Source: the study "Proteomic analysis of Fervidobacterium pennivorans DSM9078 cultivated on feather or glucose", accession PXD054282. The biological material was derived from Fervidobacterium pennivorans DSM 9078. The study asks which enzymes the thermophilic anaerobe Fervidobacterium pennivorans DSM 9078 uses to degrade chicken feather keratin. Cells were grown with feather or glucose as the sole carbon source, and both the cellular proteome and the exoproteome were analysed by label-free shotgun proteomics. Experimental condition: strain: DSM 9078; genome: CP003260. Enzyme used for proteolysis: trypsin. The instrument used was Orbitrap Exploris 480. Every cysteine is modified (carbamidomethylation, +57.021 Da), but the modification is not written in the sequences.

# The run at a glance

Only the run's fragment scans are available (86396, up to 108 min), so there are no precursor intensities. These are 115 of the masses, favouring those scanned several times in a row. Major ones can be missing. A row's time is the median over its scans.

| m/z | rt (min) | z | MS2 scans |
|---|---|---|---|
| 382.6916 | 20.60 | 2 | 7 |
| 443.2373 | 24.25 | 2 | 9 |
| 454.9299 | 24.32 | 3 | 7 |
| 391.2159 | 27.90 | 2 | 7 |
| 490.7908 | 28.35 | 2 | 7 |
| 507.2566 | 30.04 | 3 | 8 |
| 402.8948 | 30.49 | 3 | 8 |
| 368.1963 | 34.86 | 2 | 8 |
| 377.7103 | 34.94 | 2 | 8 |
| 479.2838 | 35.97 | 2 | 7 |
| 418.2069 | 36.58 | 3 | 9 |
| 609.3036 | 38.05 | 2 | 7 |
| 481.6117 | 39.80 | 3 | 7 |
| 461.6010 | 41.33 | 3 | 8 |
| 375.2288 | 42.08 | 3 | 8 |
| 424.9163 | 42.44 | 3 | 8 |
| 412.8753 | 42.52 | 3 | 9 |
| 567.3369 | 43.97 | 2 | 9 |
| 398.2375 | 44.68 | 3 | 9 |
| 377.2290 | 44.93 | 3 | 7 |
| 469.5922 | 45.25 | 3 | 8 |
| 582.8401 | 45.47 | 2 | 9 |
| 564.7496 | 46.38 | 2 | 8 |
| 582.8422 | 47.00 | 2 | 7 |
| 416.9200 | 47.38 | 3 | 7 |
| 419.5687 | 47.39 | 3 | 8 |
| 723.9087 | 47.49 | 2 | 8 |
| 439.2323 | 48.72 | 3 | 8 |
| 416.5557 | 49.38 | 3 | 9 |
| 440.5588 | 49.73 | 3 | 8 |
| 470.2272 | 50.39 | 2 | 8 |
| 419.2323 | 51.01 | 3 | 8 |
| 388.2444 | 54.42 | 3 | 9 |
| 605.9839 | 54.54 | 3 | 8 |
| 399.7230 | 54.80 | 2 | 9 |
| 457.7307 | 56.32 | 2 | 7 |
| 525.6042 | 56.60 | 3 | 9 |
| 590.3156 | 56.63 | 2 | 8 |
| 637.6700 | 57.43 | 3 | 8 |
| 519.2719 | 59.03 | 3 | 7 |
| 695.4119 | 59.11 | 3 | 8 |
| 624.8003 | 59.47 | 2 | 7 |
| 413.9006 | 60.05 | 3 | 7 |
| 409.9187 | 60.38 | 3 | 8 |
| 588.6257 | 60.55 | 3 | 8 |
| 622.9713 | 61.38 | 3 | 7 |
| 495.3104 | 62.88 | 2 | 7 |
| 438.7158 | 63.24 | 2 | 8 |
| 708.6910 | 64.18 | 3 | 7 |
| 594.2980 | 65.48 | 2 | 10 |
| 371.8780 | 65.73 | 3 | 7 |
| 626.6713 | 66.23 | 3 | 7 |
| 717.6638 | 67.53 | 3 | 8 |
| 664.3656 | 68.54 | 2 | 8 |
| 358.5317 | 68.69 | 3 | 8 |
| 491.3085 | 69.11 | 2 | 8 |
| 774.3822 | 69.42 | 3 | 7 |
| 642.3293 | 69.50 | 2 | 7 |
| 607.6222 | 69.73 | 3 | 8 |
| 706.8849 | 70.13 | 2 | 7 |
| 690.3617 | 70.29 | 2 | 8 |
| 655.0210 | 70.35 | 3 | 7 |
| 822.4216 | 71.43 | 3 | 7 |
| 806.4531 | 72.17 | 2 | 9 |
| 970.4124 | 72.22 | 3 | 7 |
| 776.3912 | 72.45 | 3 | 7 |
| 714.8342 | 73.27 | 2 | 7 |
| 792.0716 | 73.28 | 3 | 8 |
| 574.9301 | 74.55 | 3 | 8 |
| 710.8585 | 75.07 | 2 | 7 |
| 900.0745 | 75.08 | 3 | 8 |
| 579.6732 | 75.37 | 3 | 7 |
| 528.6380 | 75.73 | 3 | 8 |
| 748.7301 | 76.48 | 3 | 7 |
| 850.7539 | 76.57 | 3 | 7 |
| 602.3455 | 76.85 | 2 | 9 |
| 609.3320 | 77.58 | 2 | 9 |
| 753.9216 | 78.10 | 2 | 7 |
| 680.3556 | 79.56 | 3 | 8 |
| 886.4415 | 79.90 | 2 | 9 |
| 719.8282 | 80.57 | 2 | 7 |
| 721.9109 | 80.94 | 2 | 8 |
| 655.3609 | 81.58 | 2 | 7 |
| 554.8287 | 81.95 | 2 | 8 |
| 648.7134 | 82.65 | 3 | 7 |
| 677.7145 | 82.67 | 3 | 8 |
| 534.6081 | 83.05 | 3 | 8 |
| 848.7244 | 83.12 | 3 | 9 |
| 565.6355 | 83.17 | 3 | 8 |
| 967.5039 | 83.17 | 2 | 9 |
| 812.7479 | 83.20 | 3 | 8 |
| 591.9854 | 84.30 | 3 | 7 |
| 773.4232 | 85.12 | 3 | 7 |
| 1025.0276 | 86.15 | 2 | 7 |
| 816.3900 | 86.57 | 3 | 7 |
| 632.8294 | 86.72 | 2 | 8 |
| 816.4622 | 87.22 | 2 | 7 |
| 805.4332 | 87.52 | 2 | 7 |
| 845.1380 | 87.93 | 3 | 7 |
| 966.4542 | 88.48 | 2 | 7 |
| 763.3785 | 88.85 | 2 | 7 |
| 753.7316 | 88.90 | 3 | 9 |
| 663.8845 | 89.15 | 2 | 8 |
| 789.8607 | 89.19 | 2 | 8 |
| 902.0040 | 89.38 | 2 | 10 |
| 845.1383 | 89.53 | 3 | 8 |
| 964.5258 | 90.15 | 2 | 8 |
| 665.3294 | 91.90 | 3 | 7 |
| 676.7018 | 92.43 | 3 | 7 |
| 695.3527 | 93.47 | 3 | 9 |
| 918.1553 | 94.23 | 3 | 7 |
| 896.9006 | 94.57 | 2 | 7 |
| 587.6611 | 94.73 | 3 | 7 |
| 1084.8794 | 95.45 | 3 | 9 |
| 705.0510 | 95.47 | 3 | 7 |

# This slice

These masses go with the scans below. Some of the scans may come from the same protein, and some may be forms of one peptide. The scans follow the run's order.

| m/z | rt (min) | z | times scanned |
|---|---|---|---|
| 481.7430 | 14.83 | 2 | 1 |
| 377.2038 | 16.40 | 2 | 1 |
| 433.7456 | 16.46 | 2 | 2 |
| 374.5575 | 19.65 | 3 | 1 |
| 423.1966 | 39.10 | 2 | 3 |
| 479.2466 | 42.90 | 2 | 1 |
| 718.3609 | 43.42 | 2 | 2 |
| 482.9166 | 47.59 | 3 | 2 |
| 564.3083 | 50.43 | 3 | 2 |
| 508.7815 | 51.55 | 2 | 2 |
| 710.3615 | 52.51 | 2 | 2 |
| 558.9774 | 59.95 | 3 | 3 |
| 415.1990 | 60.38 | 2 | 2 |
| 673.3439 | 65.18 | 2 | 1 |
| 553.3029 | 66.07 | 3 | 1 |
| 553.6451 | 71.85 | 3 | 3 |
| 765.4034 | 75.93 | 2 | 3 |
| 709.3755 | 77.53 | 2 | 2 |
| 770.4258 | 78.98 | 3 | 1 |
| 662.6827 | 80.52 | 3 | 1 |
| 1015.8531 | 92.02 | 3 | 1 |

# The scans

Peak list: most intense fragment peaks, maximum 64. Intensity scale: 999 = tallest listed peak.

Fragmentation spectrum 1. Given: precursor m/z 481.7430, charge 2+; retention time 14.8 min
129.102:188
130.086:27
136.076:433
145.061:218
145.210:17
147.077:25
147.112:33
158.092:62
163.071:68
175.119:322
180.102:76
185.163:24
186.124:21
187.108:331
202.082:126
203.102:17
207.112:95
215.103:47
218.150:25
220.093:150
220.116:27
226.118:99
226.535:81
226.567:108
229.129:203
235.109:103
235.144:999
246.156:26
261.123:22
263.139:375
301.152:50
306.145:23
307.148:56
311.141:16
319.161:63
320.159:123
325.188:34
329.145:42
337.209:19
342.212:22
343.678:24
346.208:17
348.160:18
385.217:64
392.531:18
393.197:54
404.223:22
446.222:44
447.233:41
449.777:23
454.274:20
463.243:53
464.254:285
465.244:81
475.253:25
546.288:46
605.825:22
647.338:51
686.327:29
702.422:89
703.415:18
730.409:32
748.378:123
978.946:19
Peak assignments: 147.112: y1+, 218.150: y2+, 346.208: y3+, 475.253: y4+, 546.288: y5+, 647.338: y6+, 748.378: y7+, 215.103: b2+, 129.102: y1-H2O+, 130.086: y1-NH3+, 187.108: a2+
Proposed peptides: {"DVTTAEQAK": "90%"}

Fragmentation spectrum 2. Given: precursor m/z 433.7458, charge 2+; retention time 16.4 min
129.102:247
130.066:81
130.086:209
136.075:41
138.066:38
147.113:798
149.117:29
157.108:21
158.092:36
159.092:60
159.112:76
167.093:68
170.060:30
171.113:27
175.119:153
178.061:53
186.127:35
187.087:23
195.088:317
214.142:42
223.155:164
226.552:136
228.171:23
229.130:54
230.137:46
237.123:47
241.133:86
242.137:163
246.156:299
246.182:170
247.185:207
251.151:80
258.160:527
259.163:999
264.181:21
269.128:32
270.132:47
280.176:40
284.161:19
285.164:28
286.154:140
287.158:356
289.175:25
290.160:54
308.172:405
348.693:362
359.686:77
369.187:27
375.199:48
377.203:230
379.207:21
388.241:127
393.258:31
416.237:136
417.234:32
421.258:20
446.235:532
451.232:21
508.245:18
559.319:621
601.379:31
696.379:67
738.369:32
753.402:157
Peak assignments: 175.119: y1+, 246.156: y2+, 375.199: y3+, 446.235: y4+, 559.319: y5+, 696.379: y6+, 348.693: y6++, 753.402: y7+, 377.203: y7++, 171.113: b2+, 308.172: b3+, 421.258: b4+, 157.108: y1-H2O+, 158.092: y1-NH3+, 229.130: y2-NH3+, 290.160: b3-H2O+, 280.176: a3+, 393.258: a4+, 379.207: internal GHIA, 451.232: internal HIAE
Proposed peptides: {"IGHIAEAR": "99%"}

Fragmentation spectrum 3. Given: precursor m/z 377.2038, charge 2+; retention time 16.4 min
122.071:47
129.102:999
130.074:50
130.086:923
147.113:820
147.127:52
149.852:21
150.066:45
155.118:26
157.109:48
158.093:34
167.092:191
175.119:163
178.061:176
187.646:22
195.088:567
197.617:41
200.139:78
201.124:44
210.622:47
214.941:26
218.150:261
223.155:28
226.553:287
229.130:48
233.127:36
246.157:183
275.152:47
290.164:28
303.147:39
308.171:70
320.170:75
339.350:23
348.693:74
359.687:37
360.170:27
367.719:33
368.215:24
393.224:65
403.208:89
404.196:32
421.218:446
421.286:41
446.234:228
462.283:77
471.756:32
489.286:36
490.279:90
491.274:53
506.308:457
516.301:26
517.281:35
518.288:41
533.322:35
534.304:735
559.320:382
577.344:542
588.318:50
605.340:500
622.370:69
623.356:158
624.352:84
Compared with scan 2, this peptide measures about 113.08 Da lighter. Shared peaks include that scan's y1+, y2+, y4+, y5+ and y6++. Moved by the same mass: that scan's b3+ to 195.088 (b2+ here), b4+ to 308.171 (b3+ here).
Peak assignments: 175.119: y1+, 246.157: y2+, 446.234: y4+, 559.320: y5+, 348.693: y6++, 195.088: b2+, 308.171: b3+, 157.109: y1-H2O+, 158.093: y1-NH3+, 229.130: y2-NH3+, 290.164: b3-H2O+, 167.092: a2+
Proposed peptides: {"GHIAEAR": "95%"}

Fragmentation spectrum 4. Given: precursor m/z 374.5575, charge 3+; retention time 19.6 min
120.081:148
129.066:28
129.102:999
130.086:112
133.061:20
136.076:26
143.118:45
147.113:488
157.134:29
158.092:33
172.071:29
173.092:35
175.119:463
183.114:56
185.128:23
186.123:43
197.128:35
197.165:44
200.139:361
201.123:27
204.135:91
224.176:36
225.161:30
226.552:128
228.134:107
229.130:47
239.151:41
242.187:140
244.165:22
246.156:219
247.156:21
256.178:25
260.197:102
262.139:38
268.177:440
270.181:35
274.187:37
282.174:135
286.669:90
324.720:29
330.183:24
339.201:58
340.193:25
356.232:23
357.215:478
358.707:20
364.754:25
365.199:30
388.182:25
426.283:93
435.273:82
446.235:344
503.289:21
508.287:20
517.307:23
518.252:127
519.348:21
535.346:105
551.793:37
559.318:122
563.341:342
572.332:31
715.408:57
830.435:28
Against scan 2, the neutral mass is about 255.17 Da heavier. The peaks in common include scan 2's y1+, y2+, y4+ and y5+. Moved by the same mass: scan 2's b2+ to 426.283 (b4+ here), b3+ to 563.341 (b5+ here).
Peak assignments: 175.119: y1+, 246.156: y2+, 446.235: y4+, 559.318: y5+, 256.178: b2+, 426.283: b4+, 563.341: b5+, 282.174: b5++, 158.092: y1-NH3+, 229.130: y2-NH3+, 239.151: b2-NH3+, 120.081: b2-NH3++, 535.346: a5+
Proposed peptides: {"VRIGHIAEAR": "75%"}

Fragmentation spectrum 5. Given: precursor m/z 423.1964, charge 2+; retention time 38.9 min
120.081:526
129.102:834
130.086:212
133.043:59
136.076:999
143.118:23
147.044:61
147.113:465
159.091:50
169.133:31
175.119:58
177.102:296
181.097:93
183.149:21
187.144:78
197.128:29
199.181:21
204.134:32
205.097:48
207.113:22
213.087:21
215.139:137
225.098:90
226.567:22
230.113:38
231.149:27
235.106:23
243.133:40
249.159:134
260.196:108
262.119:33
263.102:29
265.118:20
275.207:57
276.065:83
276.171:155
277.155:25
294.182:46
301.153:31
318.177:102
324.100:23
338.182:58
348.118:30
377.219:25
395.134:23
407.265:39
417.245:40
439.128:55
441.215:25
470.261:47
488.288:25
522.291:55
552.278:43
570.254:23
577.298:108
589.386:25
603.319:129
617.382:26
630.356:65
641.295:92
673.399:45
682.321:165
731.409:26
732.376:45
Peak assignments: 147.113: y1+, 294.182: y2+, 441.215: y3+, 570.254: y4+, 641.295: y5+, 205.097: b2+, 129.102: y1-H2O+, 130.086: y1-NH3+, 276.171: y2-H2O+, 277.155: y2-NH3+, 377.219: y3-CH4SO+, 577.298: y5-CH4SO+, 177.102: a2+, 120.081: F immonium
Proposed peptides: {"GFAEM[Oxidation]FK": "85%"}

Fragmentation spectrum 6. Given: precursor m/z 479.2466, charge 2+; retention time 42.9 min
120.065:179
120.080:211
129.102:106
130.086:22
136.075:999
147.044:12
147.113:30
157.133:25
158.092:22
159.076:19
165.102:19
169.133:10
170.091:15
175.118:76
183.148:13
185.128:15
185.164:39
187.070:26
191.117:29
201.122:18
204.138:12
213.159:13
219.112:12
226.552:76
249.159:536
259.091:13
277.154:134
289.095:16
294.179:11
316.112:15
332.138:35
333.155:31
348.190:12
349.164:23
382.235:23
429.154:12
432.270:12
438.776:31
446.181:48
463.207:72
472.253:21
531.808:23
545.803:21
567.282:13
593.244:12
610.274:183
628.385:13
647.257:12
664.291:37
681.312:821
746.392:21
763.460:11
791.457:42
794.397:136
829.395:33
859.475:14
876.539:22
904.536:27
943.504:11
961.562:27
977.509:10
Peak assignments: 147.113: y1+, 294.179: y2+, 829.395: y7+, 129.102: y1-H2O+, 130.086: y1-NH3+, 277.154: y2-NH3+, 120.080: F immonium
Proposed peptides: {"KGFAEMFK": "90%"}

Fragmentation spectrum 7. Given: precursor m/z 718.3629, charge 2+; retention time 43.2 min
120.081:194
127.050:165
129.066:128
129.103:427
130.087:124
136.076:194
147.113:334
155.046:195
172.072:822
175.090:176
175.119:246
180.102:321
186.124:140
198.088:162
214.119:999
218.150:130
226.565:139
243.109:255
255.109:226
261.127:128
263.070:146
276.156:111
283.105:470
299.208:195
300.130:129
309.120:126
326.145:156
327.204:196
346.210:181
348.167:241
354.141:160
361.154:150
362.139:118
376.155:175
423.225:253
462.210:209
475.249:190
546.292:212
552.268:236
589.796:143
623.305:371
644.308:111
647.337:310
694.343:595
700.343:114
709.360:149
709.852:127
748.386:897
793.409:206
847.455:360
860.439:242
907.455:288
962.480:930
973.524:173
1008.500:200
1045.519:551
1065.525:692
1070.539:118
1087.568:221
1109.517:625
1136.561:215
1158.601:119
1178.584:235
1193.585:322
Against scan 1, this peptide measures about 473.24 Da heavier. The peaks in common include scan 1's y1+, y2+, y3+, y4+, y5+, y6+ and y7+.
Peak assignments: 147.113: y1+, 218.150: y2+, 346.210: y3+, 475.249: y4+, 546.292: y5+, 647.337: y6+, 748.386: y7+, 847.455: y8+, 962.480: y9+, 1109.517: y10+, 214.119: b3+, 327.204: b4+, 129.103: y1-H2O+, 130.087: y1-NH3+, 1045.519: y10-CH4SO+, 1158.601: y11-CH4SO+, 186.124: a3+, 299.208: a4+, 709.360: precursor-H2O++, 709.852: precursor-NH3++, 362.139: internal M[Oxidation]DV, 376.155: internal IM[Oxidation]D
Proposed peptides: {"GGVIM[Oxidation]DVTTAEQAK": "90%"}

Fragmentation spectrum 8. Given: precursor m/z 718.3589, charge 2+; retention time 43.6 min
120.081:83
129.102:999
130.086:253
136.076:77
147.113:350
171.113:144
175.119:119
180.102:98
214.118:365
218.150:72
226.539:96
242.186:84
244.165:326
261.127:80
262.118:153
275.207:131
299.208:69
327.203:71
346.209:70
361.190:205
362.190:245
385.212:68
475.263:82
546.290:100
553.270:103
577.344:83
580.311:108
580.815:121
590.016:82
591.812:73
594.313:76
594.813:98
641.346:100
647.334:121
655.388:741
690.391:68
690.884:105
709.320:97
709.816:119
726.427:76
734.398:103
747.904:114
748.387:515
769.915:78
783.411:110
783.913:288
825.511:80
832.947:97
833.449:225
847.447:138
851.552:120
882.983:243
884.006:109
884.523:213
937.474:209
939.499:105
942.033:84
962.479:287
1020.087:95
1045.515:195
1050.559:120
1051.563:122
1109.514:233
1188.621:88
The same precursor as scan 7 and at about the same time. The peaks in common include scan 7's y2+, y3+, y5+, y6+, y7+, y8+, y9+ and y10+.
Peak assignments: 147.113: y1+, 218.150: y2+, 346.209: y3+, 546.290: y5+, 647.334: y6+, 748.387: y7+, 847.447: y8+, 962.479: y9+, 1109.514: y10+, 214.118: b3+, 327.203: b4+, 129.102: y1-H2O+, 130.086: y1-NH3+, 1045.515: y10-CH4SO+, 299.208: a4+
Proposed peptides: {"GGVIM[Oxidation]DVTTAEQAK": "99%"}

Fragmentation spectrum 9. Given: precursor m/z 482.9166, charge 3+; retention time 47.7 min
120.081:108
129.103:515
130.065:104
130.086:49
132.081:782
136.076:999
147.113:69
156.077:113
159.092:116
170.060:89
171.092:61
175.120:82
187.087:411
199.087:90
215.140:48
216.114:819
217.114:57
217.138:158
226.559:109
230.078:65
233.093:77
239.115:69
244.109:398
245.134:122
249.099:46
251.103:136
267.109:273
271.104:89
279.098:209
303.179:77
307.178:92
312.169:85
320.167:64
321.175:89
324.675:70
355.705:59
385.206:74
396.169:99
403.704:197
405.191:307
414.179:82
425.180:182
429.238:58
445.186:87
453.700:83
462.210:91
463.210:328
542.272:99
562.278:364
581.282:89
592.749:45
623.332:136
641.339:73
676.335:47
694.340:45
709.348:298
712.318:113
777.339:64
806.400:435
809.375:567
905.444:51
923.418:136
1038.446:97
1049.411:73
Peak assignments: 175.120: y1+, 303.179: y3+, 463.210: y4+, 562.278: y5+, 709.348: y6+, 806.400: y7+, 403.704: y7++, 267.109: b2+, 414.179: b3+, 542.272: b4+, 641.339: b5+, 321.175: b5++, 249.099: b2-H2O+, 396.169: b3-H2O+, 623.332: b5-H2O+, 312.169: b5-H2O++, 239.115: a2+, 120.081: F immonium
Proposed peptides: {"HEFKVPFVCGAR": "99%"}

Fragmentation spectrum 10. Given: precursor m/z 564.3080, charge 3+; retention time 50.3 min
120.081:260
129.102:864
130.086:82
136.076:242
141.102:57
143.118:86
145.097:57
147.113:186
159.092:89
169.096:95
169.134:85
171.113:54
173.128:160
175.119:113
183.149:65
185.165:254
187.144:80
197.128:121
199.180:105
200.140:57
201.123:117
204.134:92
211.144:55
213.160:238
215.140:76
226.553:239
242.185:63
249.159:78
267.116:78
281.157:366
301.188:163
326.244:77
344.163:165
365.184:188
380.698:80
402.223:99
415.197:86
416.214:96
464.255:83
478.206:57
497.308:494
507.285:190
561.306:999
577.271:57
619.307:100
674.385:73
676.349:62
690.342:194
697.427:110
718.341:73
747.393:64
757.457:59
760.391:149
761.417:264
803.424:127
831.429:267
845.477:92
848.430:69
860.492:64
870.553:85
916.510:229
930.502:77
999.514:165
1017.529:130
Peak assignments: 147.113: y1+, 365.184: y3+, 464.255: y4+, 561.306: y5+, 281.157: y5++, 674.385: y6+, 761.417: y7+, 860.492: y8+, 242.185: b2+, 760.391: b6+, 380.698: b6++, 831.429: b7+, 416.214: b7++, 930.502: b8+, 1017.529: b9+, 129.102: y1-H2O+, 130.086: y1-NH3+, 200.140: y2-H2O+, 201.123: y2-NH3+, 301.188: y3-CH4SO+, 497.308: y5-CH4SO+, 249.159: y5-CH4SO++, 697.427: y7-CH4SO+, 999.514: b9-H2O+, 344.163: internal PVM[Oxidation]
Proposed peptides: {"IKEIM[Oxidation]EAVSIPVM[Oxidation]AK": "99%"}
Likely interfering peptide: LVLIAGPSSSGK, 2+, precursor 564.83. Ions: 204.134: y2+, 213.160: b2+, 326.244: b3+, 619.307: y7+, 690.342: y8+, 803.424: y9+, 916.510: y10+

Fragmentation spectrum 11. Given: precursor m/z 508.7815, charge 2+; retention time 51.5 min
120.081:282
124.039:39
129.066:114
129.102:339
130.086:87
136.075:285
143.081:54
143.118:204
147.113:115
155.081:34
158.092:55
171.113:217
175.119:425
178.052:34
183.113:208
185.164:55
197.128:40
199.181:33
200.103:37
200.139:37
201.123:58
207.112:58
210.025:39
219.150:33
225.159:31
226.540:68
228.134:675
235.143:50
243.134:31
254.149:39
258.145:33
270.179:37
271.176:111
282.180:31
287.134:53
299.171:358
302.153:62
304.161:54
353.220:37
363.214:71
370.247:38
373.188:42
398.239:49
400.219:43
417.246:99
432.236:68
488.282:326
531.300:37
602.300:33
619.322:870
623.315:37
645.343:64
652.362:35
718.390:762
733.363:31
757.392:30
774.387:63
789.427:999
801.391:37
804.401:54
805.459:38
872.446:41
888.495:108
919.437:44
Peak assignments: 175.119: y1+, 304.161: y2+, 417.246: y3+, 488.282: y4+, 619.322: y5+, 718.390: y6+, 789.427: y7+, 888.495: y8+, 129.066: b2+, 228.134: b3+, 299.171: b4+, 398.239: b5+, 158.092: y1-NH3+, 287.134: y2-NH3+, 400.219: y3-NH3+, 602.300: y5-NH3+, 200.139: a3+, 271.176: a4+, 370.247: a5+, 143.118: internal AV-CO, 171.113: internal AV, 243.134: internal LE, 270.179: internal VAV, 302.153: internal AVM, 373.188: internal AVMA
Proposed peptides: {"GAVAVMALER": "99%"}

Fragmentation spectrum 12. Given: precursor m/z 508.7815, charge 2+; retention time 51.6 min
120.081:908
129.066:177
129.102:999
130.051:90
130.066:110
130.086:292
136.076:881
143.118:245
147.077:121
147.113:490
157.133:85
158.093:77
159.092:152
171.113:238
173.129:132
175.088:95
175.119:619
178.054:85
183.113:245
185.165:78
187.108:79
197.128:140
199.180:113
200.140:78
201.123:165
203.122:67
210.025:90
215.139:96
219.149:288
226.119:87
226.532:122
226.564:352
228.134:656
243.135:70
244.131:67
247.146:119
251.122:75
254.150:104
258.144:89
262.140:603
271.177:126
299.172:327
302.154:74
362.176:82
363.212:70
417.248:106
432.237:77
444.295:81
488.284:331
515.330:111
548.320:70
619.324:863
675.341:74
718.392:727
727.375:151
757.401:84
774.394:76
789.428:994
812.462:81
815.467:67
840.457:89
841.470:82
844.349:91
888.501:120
Same precursor as scan 11 and at about the same time. The peaks in common include that scan's b4+, y1+, y3+, y4+, y5+, y6+, y7+ and y8+.
Peak assignments: 175.119: y1+, 417.248: y3+, 488.284: y4+, 619.324: y5+, 718.392: y6+, 789.428: y7+, 888.501: y8+, 129.066: b2+, 228.134: b3+, 299.172: b4+, 158.093: y1-NH3+, 200.140: a3+, 271.177: a4+, 302.154: internal AVM
Proposed peptides: {"GAVAVMALER": "99%"}

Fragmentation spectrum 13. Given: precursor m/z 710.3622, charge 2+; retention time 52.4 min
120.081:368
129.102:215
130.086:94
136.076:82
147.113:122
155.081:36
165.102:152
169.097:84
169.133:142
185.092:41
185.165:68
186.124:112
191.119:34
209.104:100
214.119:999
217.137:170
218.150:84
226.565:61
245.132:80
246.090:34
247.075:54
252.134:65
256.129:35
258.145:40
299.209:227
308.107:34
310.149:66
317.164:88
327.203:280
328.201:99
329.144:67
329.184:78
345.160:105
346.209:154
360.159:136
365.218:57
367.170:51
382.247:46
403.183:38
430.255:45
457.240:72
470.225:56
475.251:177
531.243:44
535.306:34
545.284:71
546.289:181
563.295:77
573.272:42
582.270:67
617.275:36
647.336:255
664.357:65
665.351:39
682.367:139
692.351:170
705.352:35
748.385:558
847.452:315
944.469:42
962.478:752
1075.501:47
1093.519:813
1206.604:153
Relative to scan 8, the neutral mass is about 15.99 Da lighter. Shared peaks include that scan's y1+, y2+, y3+, y5+, y6+, y7+, y8+ and y9+. Shifted by that mass: scan 8's y10+ to 1093.519.
Peak assignments: 147.113: y1+, 218.150: y2+, 346.209: y3+, 475.251: y4+, 546.289: y5+, 647.336: y6+, 748.385: y7+, 847.452: y8+, 962.478: y9+, 1093.519: y10+, 1206.604: y11+, 214.119: b3+, 327.203: b4+, 573.272: b6+, 129.102: y1-H2O+, 130.086: y1-NH3+, 329.184: y3-NH3+, 457.240: y4-H2O+, 944.469: y9-H2O+, 1075.501: y10-H2O+, 186.124: a3+, 299.209: a4+, 217.137: internal IM-CO, 245.132: internal IM, 247.075: internal MD, 329.144: internal AEQ, 360.159: internal IMD, 403.183: internal TTAE
Proposed peptides: {"GGVIMDVTTAEQAK": "99%"}

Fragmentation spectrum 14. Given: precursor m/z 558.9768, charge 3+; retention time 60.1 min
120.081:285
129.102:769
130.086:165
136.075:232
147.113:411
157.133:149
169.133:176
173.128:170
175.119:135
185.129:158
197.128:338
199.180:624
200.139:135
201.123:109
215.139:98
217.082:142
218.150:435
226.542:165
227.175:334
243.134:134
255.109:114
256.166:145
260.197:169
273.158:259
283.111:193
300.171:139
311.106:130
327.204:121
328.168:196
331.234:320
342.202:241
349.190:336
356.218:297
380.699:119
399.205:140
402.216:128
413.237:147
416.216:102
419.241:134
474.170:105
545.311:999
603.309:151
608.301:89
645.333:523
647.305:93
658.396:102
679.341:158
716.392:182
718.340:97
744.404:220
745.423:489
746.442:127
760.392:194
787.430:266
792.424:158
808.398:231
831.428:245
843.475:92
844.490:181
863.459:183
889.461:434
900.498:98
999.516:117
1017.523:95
Compared with scan 10, this peptide measures about 15.99 Da lighter. Shared peaks include scan 10's b6+, b6++, b7+, b7++, b9+ and y1+. Moved by the same mass, divided by the ion's charge: scan 10's y3+ to 349.190, y5+ to 545.311, y5++ to 273.158, y6+ to 658.396, y7+ to 745.423.
Peak assignments: 147.113: y1+, 218.150: y2+, 349.190: y3+, 545.311: y5+, 273.158: y5++, 658.396: y6+, 745.423: y7+, 844.490: y8+, 760.392: b6+, 380.699: b6++, 831.428: b7+, 416.216: b7++, 1017.523: b9+, 129.102: y1-H2O+, 130.086: y1-NH3+, 200.139: y2-H2O+, 201.123: y2-NH3+, 999.516: b9-H2O+, 328.168: internal PVM, 399.205: internal PVMA
Proposed peptides: {"IKEIM[Oxidation]EAVSIPVMAK": "98%"}
Likely interfering peptide: M[Oxidation]YYPEPFR, 2+, precursor 559.75. Ions: 175.119: y1+, 311.106: b2+, 419.241: y3+, 474.170: b3+, 645.333: y5+, 808.398: y6+

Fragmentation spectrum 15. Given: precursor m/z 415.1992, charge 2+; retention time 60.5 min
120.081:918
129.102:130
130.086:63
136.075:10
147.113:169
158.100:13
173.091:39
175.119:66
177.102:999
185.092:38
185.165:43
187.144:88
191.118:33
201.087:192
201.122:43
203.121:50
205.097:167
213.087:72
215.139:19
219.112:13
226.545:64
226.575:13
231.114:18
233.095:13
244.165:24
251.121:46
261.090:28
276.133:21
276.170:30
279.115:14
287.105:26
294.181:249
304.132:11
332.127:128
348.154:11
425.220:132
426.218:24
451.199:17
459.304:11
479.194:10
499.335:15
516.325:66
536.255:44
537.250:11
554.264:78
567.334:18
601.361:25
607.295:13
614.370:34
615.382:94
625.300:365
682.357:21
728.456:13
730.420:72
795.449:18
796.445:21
Against scan 5, this peptide measures about 15.99 Da lighter. Recurring here: scan 5's b2+, y1+ and y2+. Shifted by that mass: that scan's y3+ to 425.220, y4+ to 554.264, y5+ to 625.300.
Peak assignments: 147.113: y1+, 294.181: y2+, 425.220: y3+, 554.264: y4+, 625.300: y5+, 205.097: b2+, 276.133: b3+, 129.102: y1-H2O+, 130.086: y1-NH3+, 276.170: y2-H2O+, 536.255: y4-H2O+, 607.295: y5-H2O+, 177.102: a2+, 173.091: internal AE-CO, 191.118: internal FA-CO, 201.087: internal AE, 219.112: internal FA, 233.095: internal EM-CO, 251.121: internal MF-CO, 261.090: internal EM, 279.115: internal MF, 332.127: internal AEM, 348.154: internal FAE, 479.194: internal FAEM, 120.081: F immonium
Proposed peptides: {"GFAEMFK": "85%"}

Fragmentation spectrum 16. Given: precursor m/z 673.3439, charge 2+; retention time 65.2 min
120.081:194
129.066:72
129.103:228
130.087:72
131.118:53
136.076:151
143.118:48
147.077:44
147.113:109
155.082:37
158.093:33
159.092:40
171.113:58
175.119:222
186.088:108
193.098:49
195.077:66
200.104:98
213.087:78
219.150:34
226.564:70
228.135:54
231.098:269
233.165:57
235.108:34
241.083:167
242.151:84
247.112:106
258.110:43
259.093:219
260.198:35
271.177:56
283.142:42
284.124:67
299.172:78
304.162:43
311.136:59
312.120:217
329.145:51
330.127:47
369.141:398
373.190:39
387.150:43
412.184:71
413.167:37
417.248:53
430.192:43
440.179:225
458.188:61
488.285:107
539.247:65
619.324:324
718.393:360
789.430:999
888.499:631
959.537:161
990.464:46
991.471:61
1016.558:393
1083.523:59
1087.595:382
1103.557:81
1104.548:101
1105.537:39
Against scan 11, the neutral mass is about 329.12 Da heavier. Recurring here: scan 11's y1+, y2+, y3+, y4+, y5+, y6+, y7+ and y8+. Moved by the same mass: scan 11's b2+ to 458.188 (b5+ here).
Peak assignments: 175.119: y1+, 304.162: y2+, 417.248: y3+, 488.285: y4+, 619.324: y5+, 718.393: y6+, 789.430: y7+, 888.499: y8+, 959.537: y9+, 1016.558: y10+, 1087.595: y11+, 259.093: b2+, 330.127: b3+, 387.150: b4+, 458.188: b5+, 158.093: y1-NH3+, 241.083: b2-H2O+, 312.120: b3-H2O+, 369.141: b4-H2O+, 440.179: b5-H2O+, 539.247: b6-H2O+, 231.098: a2+, 430.192: a5+, 129.066: internal AG, 143.118: internal AV-CO, 171.113: internal AV, 200.104: internal AGA, 228.135: internal GAV, 242.151: internal AVA, 258.110: internal EAG, 299.172: internal AGAV, 329.145: internal EAGA, 373.190: internal AVMA
Proposed peptides: {"EEAGAVAVMALER": "99%"}

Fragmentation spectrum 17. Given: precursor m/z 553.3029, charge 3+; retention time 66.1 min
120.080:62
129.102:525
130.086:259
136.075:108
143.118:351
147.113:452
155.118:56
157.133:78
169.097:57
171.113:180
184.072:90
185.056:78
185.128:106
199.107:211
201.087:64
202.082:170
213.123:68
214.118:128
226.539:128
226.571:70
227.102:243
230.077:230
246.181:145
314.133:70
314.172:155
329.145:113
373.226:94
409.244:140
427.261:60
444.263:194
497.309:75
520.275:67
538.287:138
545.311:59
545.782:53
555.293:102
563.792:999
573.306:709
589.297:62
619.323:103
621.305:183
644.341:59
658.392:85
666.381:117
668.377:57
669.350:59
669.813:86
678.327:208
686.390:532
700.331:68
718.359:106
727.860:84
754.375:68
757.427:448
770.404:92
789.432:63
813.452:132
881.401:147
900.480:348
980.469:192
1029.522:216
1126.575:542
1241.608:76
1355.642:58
Peak assignments: nothing assigned
Proposed peptides: unidentified

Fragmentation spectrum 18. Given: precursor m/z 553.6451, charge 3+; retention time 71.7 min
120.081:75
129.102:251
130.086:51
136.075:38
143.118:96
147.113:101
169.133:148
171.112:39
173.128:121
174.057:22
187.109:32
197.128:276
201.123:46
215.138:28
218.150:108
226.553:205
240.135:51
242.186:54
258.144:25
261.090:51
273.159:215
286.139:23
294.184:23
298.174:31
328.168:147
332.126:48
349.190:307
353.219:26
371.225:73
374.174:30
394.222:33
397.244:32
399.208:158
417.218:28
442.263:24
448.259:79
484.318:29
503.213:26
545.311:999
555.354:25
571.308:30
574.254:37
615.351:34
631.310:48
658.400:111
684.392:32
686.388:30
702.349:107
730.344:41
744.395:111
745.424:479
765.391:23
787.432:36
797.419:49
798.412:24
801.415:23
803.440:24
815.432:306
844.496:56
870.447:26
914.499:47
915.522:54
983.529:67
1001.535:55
Against scan 14, this peptide measures about 16.00 Da lighter. The peaks in common include scan 14's y1+, y2+, y3+, y5+, y5++, y6+, y7+ and y8+. Shifted by that mass: scan 14's b6+ to 744.395, b7+ to 815.432, b9+ to 1001.535.
Peak assignments: 147.113: y1+, 218.150: y2+, 349.190: y3+, 448.259: y4+, 545.311: y5+, 273.159: y5++, 658.400: y6+, 745.424: y7+, 844.496: y8+, 915.522: y9+, 242.186: b2+, 371.225: b3+, 484.318: b4+, 615.351: b5+, 744.395: b6+, 815.432: b7+, 914.499: b8+, 1001.535: b9+, 129.102: y1-H2O+, 130.086: y1-NH3+, 201.123: y2-NH3+, 353.219: b3-H2O+, 797.419: b7-H2O+, 798.412: b7-NH3+, 983.529: b9-H2O+, 787.432: a7+, 143.118: internal AV-CO, 169.133: internal PV-CO, 171.112: internal AV, 187.109: internal VS, 197.128: internal PV, 240.135: internal KE-H2O, 258.144: internal KE, 261.090: internal ME, 298.174: internal SIP, 328.168: internal PVM, 332.126: internal MEA, 374.174: internal EIM, 397.244: internal VSIP, 399.208: internal PVMA, 503.213: internal EIME
Proposed peptides: {"IKEIMEAVSIPVMAK": "99%"}

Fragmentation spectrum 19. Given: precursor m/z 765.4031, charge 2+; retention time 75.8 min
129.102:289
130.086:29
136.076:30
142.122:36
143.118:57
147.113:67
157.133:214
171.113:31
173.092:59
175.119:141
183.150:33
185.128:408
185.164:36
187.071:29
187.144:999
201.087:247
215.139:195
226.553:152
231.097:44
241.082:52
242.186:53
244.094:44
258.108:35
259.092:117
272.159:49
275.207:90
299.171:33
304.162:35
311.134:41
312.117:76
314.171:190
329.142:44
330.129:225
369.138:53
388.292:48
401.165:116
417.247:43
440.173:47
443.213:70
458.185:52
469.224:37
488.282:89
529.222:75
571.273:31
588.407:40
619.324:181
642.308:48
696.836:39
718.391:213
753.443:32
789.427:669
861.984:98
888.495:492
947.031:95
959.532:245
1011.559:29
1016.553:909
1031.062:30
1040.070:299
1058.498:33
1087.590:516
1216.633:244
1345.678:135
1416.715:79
Against scan 16, the neutral mass is about 184.12 Da heavier. The peaks in common include that scan's y4+, y5+, y6+, y7+, y8+, y9+, y10+ and y11+. Shifted by that mass: that scan's b2+ to 443.213 (b4+ here), b4+ to 571.273 (b6+ here), b5+ to 642.308 (b7+ here).
Peak assignments: 175.119: y1+, 304.162: y2+, 417.247: y3+, 488.282: y4+, 619.324: y5+, 718.391: y6+, 789.427: y7+, 888.495: y8+, 959.532: y9+, 1016.553: y10+, 1087.590: y11+, 1216.633: y12+, 1345.678: y13+, 1416.715: y14+, 185.128: b2+, 314.171: b3+, 443.213: b4+, 571.273: b6+, 642.308: b7+, 157.133: a2+, 143.118: internal AV-CO, 171.113: internal AV, 173.092: internal AE-CO, 201.087: internal AE, 231.097: internal EE-CO, 241.082: internal EE-H2O, 258.108: internal EAG, 259.092: internal EE, 299.171: internal AGAV, 312.117: internal AEE-H2O, 330.129: internal AEE, 401.165: internal AEEA
Proposed peptides: {"IAEEAGAVAVMALER": "99%"}

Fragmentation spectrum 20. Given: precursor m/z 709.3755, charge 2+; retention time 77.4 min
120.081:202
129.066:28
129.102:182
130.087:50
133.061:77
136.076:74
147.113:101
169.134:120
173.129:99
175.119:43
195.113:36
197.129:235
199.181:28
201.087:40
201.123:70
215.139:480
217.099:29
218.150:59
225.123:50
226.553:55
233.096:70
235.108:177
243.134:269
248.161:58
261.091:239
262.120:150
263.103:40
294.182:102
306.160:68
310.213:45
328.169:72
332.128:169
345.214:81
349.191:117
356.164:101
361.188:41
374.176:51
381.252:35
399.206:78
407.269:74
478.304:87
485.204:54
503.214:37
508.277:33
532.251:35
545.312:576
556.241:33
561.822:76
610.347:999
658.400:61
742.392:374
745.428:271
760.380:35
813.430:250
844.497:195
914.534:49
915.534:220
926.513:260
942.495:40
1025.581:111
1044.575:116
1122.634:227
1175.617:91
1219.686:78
Relative to scan 18, the neutral mass is about 241.18 Da lighter. Recurring here: scan 18's y1+, y2+, y3+, y5+, y6+, y7+, y8+ and y9+. Shifted by that mass: that scan's b4+ to 243.134 (b2+ here), b5+ to 374.176 (b3+ here), b6+ to 503.214 (b4+ here).
Peak assignments: 147.113: y1+, 218.150: y2+, 349.191: y3+, 545.312: y5+, 658.400: y6+, 745.428: y7+, 844.497: y8+, 915.534: y9+, 1044.575: y10+, 1175.617: y11+, 243.134: b2+, 374.176: b3+, 503.214: b4+, 129.102: y1-H2O+, 130.087: y1-NH3+, 201.123: y2-NH3+, 225.123: b2-H2O+, 356.164: b3-H2O+, 485.204: b4-H2O+, 556.241: b5-H2O+, 215.139: a2+, 310.213: internal IPV, 328.169: internal PVM, 332.128: internal MEA, 399.206: internal PVMA
Proposed peptides: {"EIMEAVSIPVMAK": "99%"}

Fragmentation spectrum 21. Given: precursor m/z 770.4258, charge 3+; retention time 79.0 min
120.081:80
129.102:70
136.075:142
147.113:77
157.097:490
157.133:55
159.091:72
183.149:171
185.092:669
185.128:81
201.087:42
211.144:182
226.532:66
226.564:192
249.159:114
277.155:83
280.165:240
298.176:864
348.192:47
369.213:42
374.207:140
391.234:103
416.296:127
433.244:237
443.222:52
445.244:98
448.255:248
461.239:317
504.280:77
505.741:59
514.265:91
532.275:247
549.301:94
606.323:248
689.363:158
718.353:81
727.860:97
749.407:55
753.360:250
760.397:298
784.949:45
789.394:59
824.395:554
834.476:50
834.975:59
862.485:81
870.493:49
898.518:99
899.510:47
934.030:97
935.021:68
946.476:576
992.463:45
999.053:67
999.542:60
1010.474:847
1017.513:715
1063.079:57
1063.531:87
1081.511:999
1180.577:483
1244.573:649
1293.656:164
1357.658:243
Peak assignments: 147.113: y1+, 416.296: y3+, 784.949: y14++, 834.476: y15++, 898.518: y17++, 934.030: y18++, 1063.079: y20++, 185.128: b2+, 443.222: b4+, 129.102: y1-H2O+, 391.234: y7-NH3++, 157.133: a2+, 834.975: y15++ M+1
Proposed peptides: {"IAEEAGAVAVMALERVPADIRK": "90%"}
Likely interfering peptide: SPLYAWAM[Oxidation]GTGPFK, 2+, precursor 771.38. Ions: 185.092: b2+, 298.176: b3+, 448.255: y4+, 461.239: b4+, 532.275: b5+, 549.301: y5+, 606.323: y6+, 718.353: b6+, 753.360: y7+, 789.394: b7+, 824.395: y8+, 1010.474: y9+, 1081.511: y10+, 1244.573: y11+, 1357.658: y12+

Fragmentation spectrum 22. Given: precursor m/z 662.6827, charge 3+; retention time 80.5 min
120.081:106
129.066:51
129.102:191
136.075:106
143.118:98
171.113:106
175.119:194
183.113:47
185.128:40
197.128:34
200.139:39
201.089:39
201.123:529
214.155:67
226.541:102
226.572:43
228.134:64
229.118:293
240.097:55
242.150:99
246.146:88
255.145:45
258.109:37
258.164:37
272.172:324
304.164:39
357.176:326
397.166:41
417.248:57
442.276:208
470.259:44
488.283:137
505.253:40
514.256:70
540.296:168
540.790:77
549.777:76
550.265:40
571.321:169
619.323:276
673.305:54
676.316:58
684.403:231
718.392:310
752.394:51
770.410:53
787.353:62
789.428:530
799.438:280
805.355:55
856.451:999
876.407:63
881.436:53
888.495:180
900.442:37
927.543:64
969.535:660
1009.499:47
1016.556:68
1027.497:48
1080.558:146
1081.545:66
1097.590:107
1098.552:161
Compared with scan 19, the neutral mass is about 456.23 Da heavier. Recurring here: that scan's y2+, y3+, y4+, y5+, y6+, y7+, y8+ and y10+. Shifted by that mass: that scan's b3+ to 770.410 (b7+ here), b6+ to 1027.497 (b10+ here), b7+ to 1098.552 (b11+ here).
Peak assignments: 175.119: y1+, 304.164: y2+, 417.248: y3+, 488.283: y4+, 619.323: y5+, 718.392: y6+, 789.428: y7+, 888.495: y8+, 1016.556: y10+, 258.109: b2+, 770.410: b7+, 1027.497: b10+, 514.256: b10++, 1098.552: b11+, 549.777: b11++, 856.451: y17-NH3++, 240.097: b2-H2O+, 752.394: b7-H2O+, 881.436: b8-H2O+, 1009.499: b10-H2O+, 505.253: b10-H2O++, 228.134: internal GAV, 242.150: internal AVA
Proposed peptides: {"EQAKIAEEAGAVAVMALER": "99%"}

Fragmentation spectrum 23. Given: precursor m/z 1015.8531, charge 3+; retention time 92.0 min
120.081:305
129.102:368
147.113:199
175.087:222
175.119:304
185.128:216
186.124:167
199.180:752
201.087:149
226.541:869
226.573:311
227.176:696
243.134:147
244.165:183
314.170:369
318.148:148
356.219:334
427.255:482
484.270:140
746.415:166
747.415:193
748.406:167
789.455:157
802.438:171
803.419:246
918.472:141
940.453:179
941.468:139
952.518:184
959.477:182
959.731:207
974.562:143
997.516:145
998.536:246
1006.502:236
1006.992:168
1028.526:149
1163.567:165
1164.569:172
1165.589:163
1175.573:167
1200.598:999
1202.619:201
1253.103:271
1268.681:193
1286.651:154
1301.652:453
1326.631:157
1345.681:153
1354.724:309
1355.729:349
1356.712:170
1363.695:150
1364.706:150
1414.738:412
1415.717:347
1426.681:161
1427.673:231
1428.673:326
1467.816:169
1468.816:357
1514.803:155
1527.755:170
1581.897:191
Peak assignments: 147.113: y1+, 1200.598: y10+, 1301.652: y11+, 1414.738: y12+, 1253.103: y22++, 227.176: b2+, 356.219: b3+, 427.255: b4+, 129.102: y1-H2O+, 748.406: y13-H2O++, 199.180: a2+, 314.170: internal LEA, 120.081: F immonium
Proposed peptides: {"ILEALGVDFIDESEVLTPADDKYHINK isolated at M+1": "90%"}

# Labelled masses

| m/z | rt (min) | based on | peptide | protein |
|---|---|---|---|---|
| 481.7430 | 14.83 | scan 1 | DVTTAEQAK | pdxS |
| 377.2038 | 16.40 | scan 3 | GHIAEAR | pdxS |
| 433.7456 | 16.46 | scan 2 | IGHIAEAR | pdxS |
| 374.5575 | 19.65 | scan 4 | VRIGHIAEAR (uncertain) | pdxS, if the peptide is right |
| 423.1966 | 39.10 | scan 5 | GFAEM[Oxidation]FK | pdxS |
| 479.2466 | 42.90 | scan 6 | KGFAEMFK | pdxS |
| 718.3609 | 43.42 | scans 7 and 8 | GGVIM[Oxidation]DVTTAEQAK | pdxS |
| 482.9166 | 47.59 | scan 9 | HEFKVPFVCGAR | pdxS |
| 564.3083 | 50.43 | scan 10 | IKEIM[Oxidation]EAVSIPVM[Oxidation]AK | pdxS |
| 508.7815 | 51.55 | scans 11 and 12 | GAVAVMALER | pdxS |
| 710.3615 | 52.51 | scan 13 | GGVIMDVTTAEQAK | pdxS |
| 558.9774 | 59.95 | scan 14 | IKEIM[Oxidation]EAVSIPVMAK | pdxS |
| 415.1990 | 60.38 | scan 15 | GFAEMFK | pdxS |
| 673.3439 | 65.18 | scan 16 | EEAGAVAVMALER | pdxS |
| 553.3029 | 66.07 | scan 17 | unknown | - |
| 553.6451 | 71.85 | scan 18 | IKEIMEAVSIPVMAK | pdxS |
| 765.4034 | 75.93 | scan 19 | IAEEAGAVAVMALER | pdxS |
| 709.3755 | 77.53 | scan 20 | EIMEAVSIPVMAK | pdxS |
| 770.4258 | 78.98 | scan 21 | IAEEAGAVAVMALERVPADIRK | pdxS |
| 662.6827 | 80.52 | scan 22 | EQAKIAEEAGAVAVMALER | pdxS |
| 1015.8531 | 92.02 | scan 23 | ILEALGVDFIDESEVLTPADDKYHINK isolated at M+1 | pdxS |

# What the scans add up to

- Scans 1, 2, 3, 5, 6, 7, 8, 9, 10, 11, 12, 13, 14, 15, 16, 18, 19, 20, 21, 22 and 23: 15 peptides of Pyridoxal 5'-phosphate synthase subunit PdxS (pdxS, H9UEX8). These scans cover residues 10-53, 66-80 and 83-129 of its 291 residues. Scan 4 may belong here too.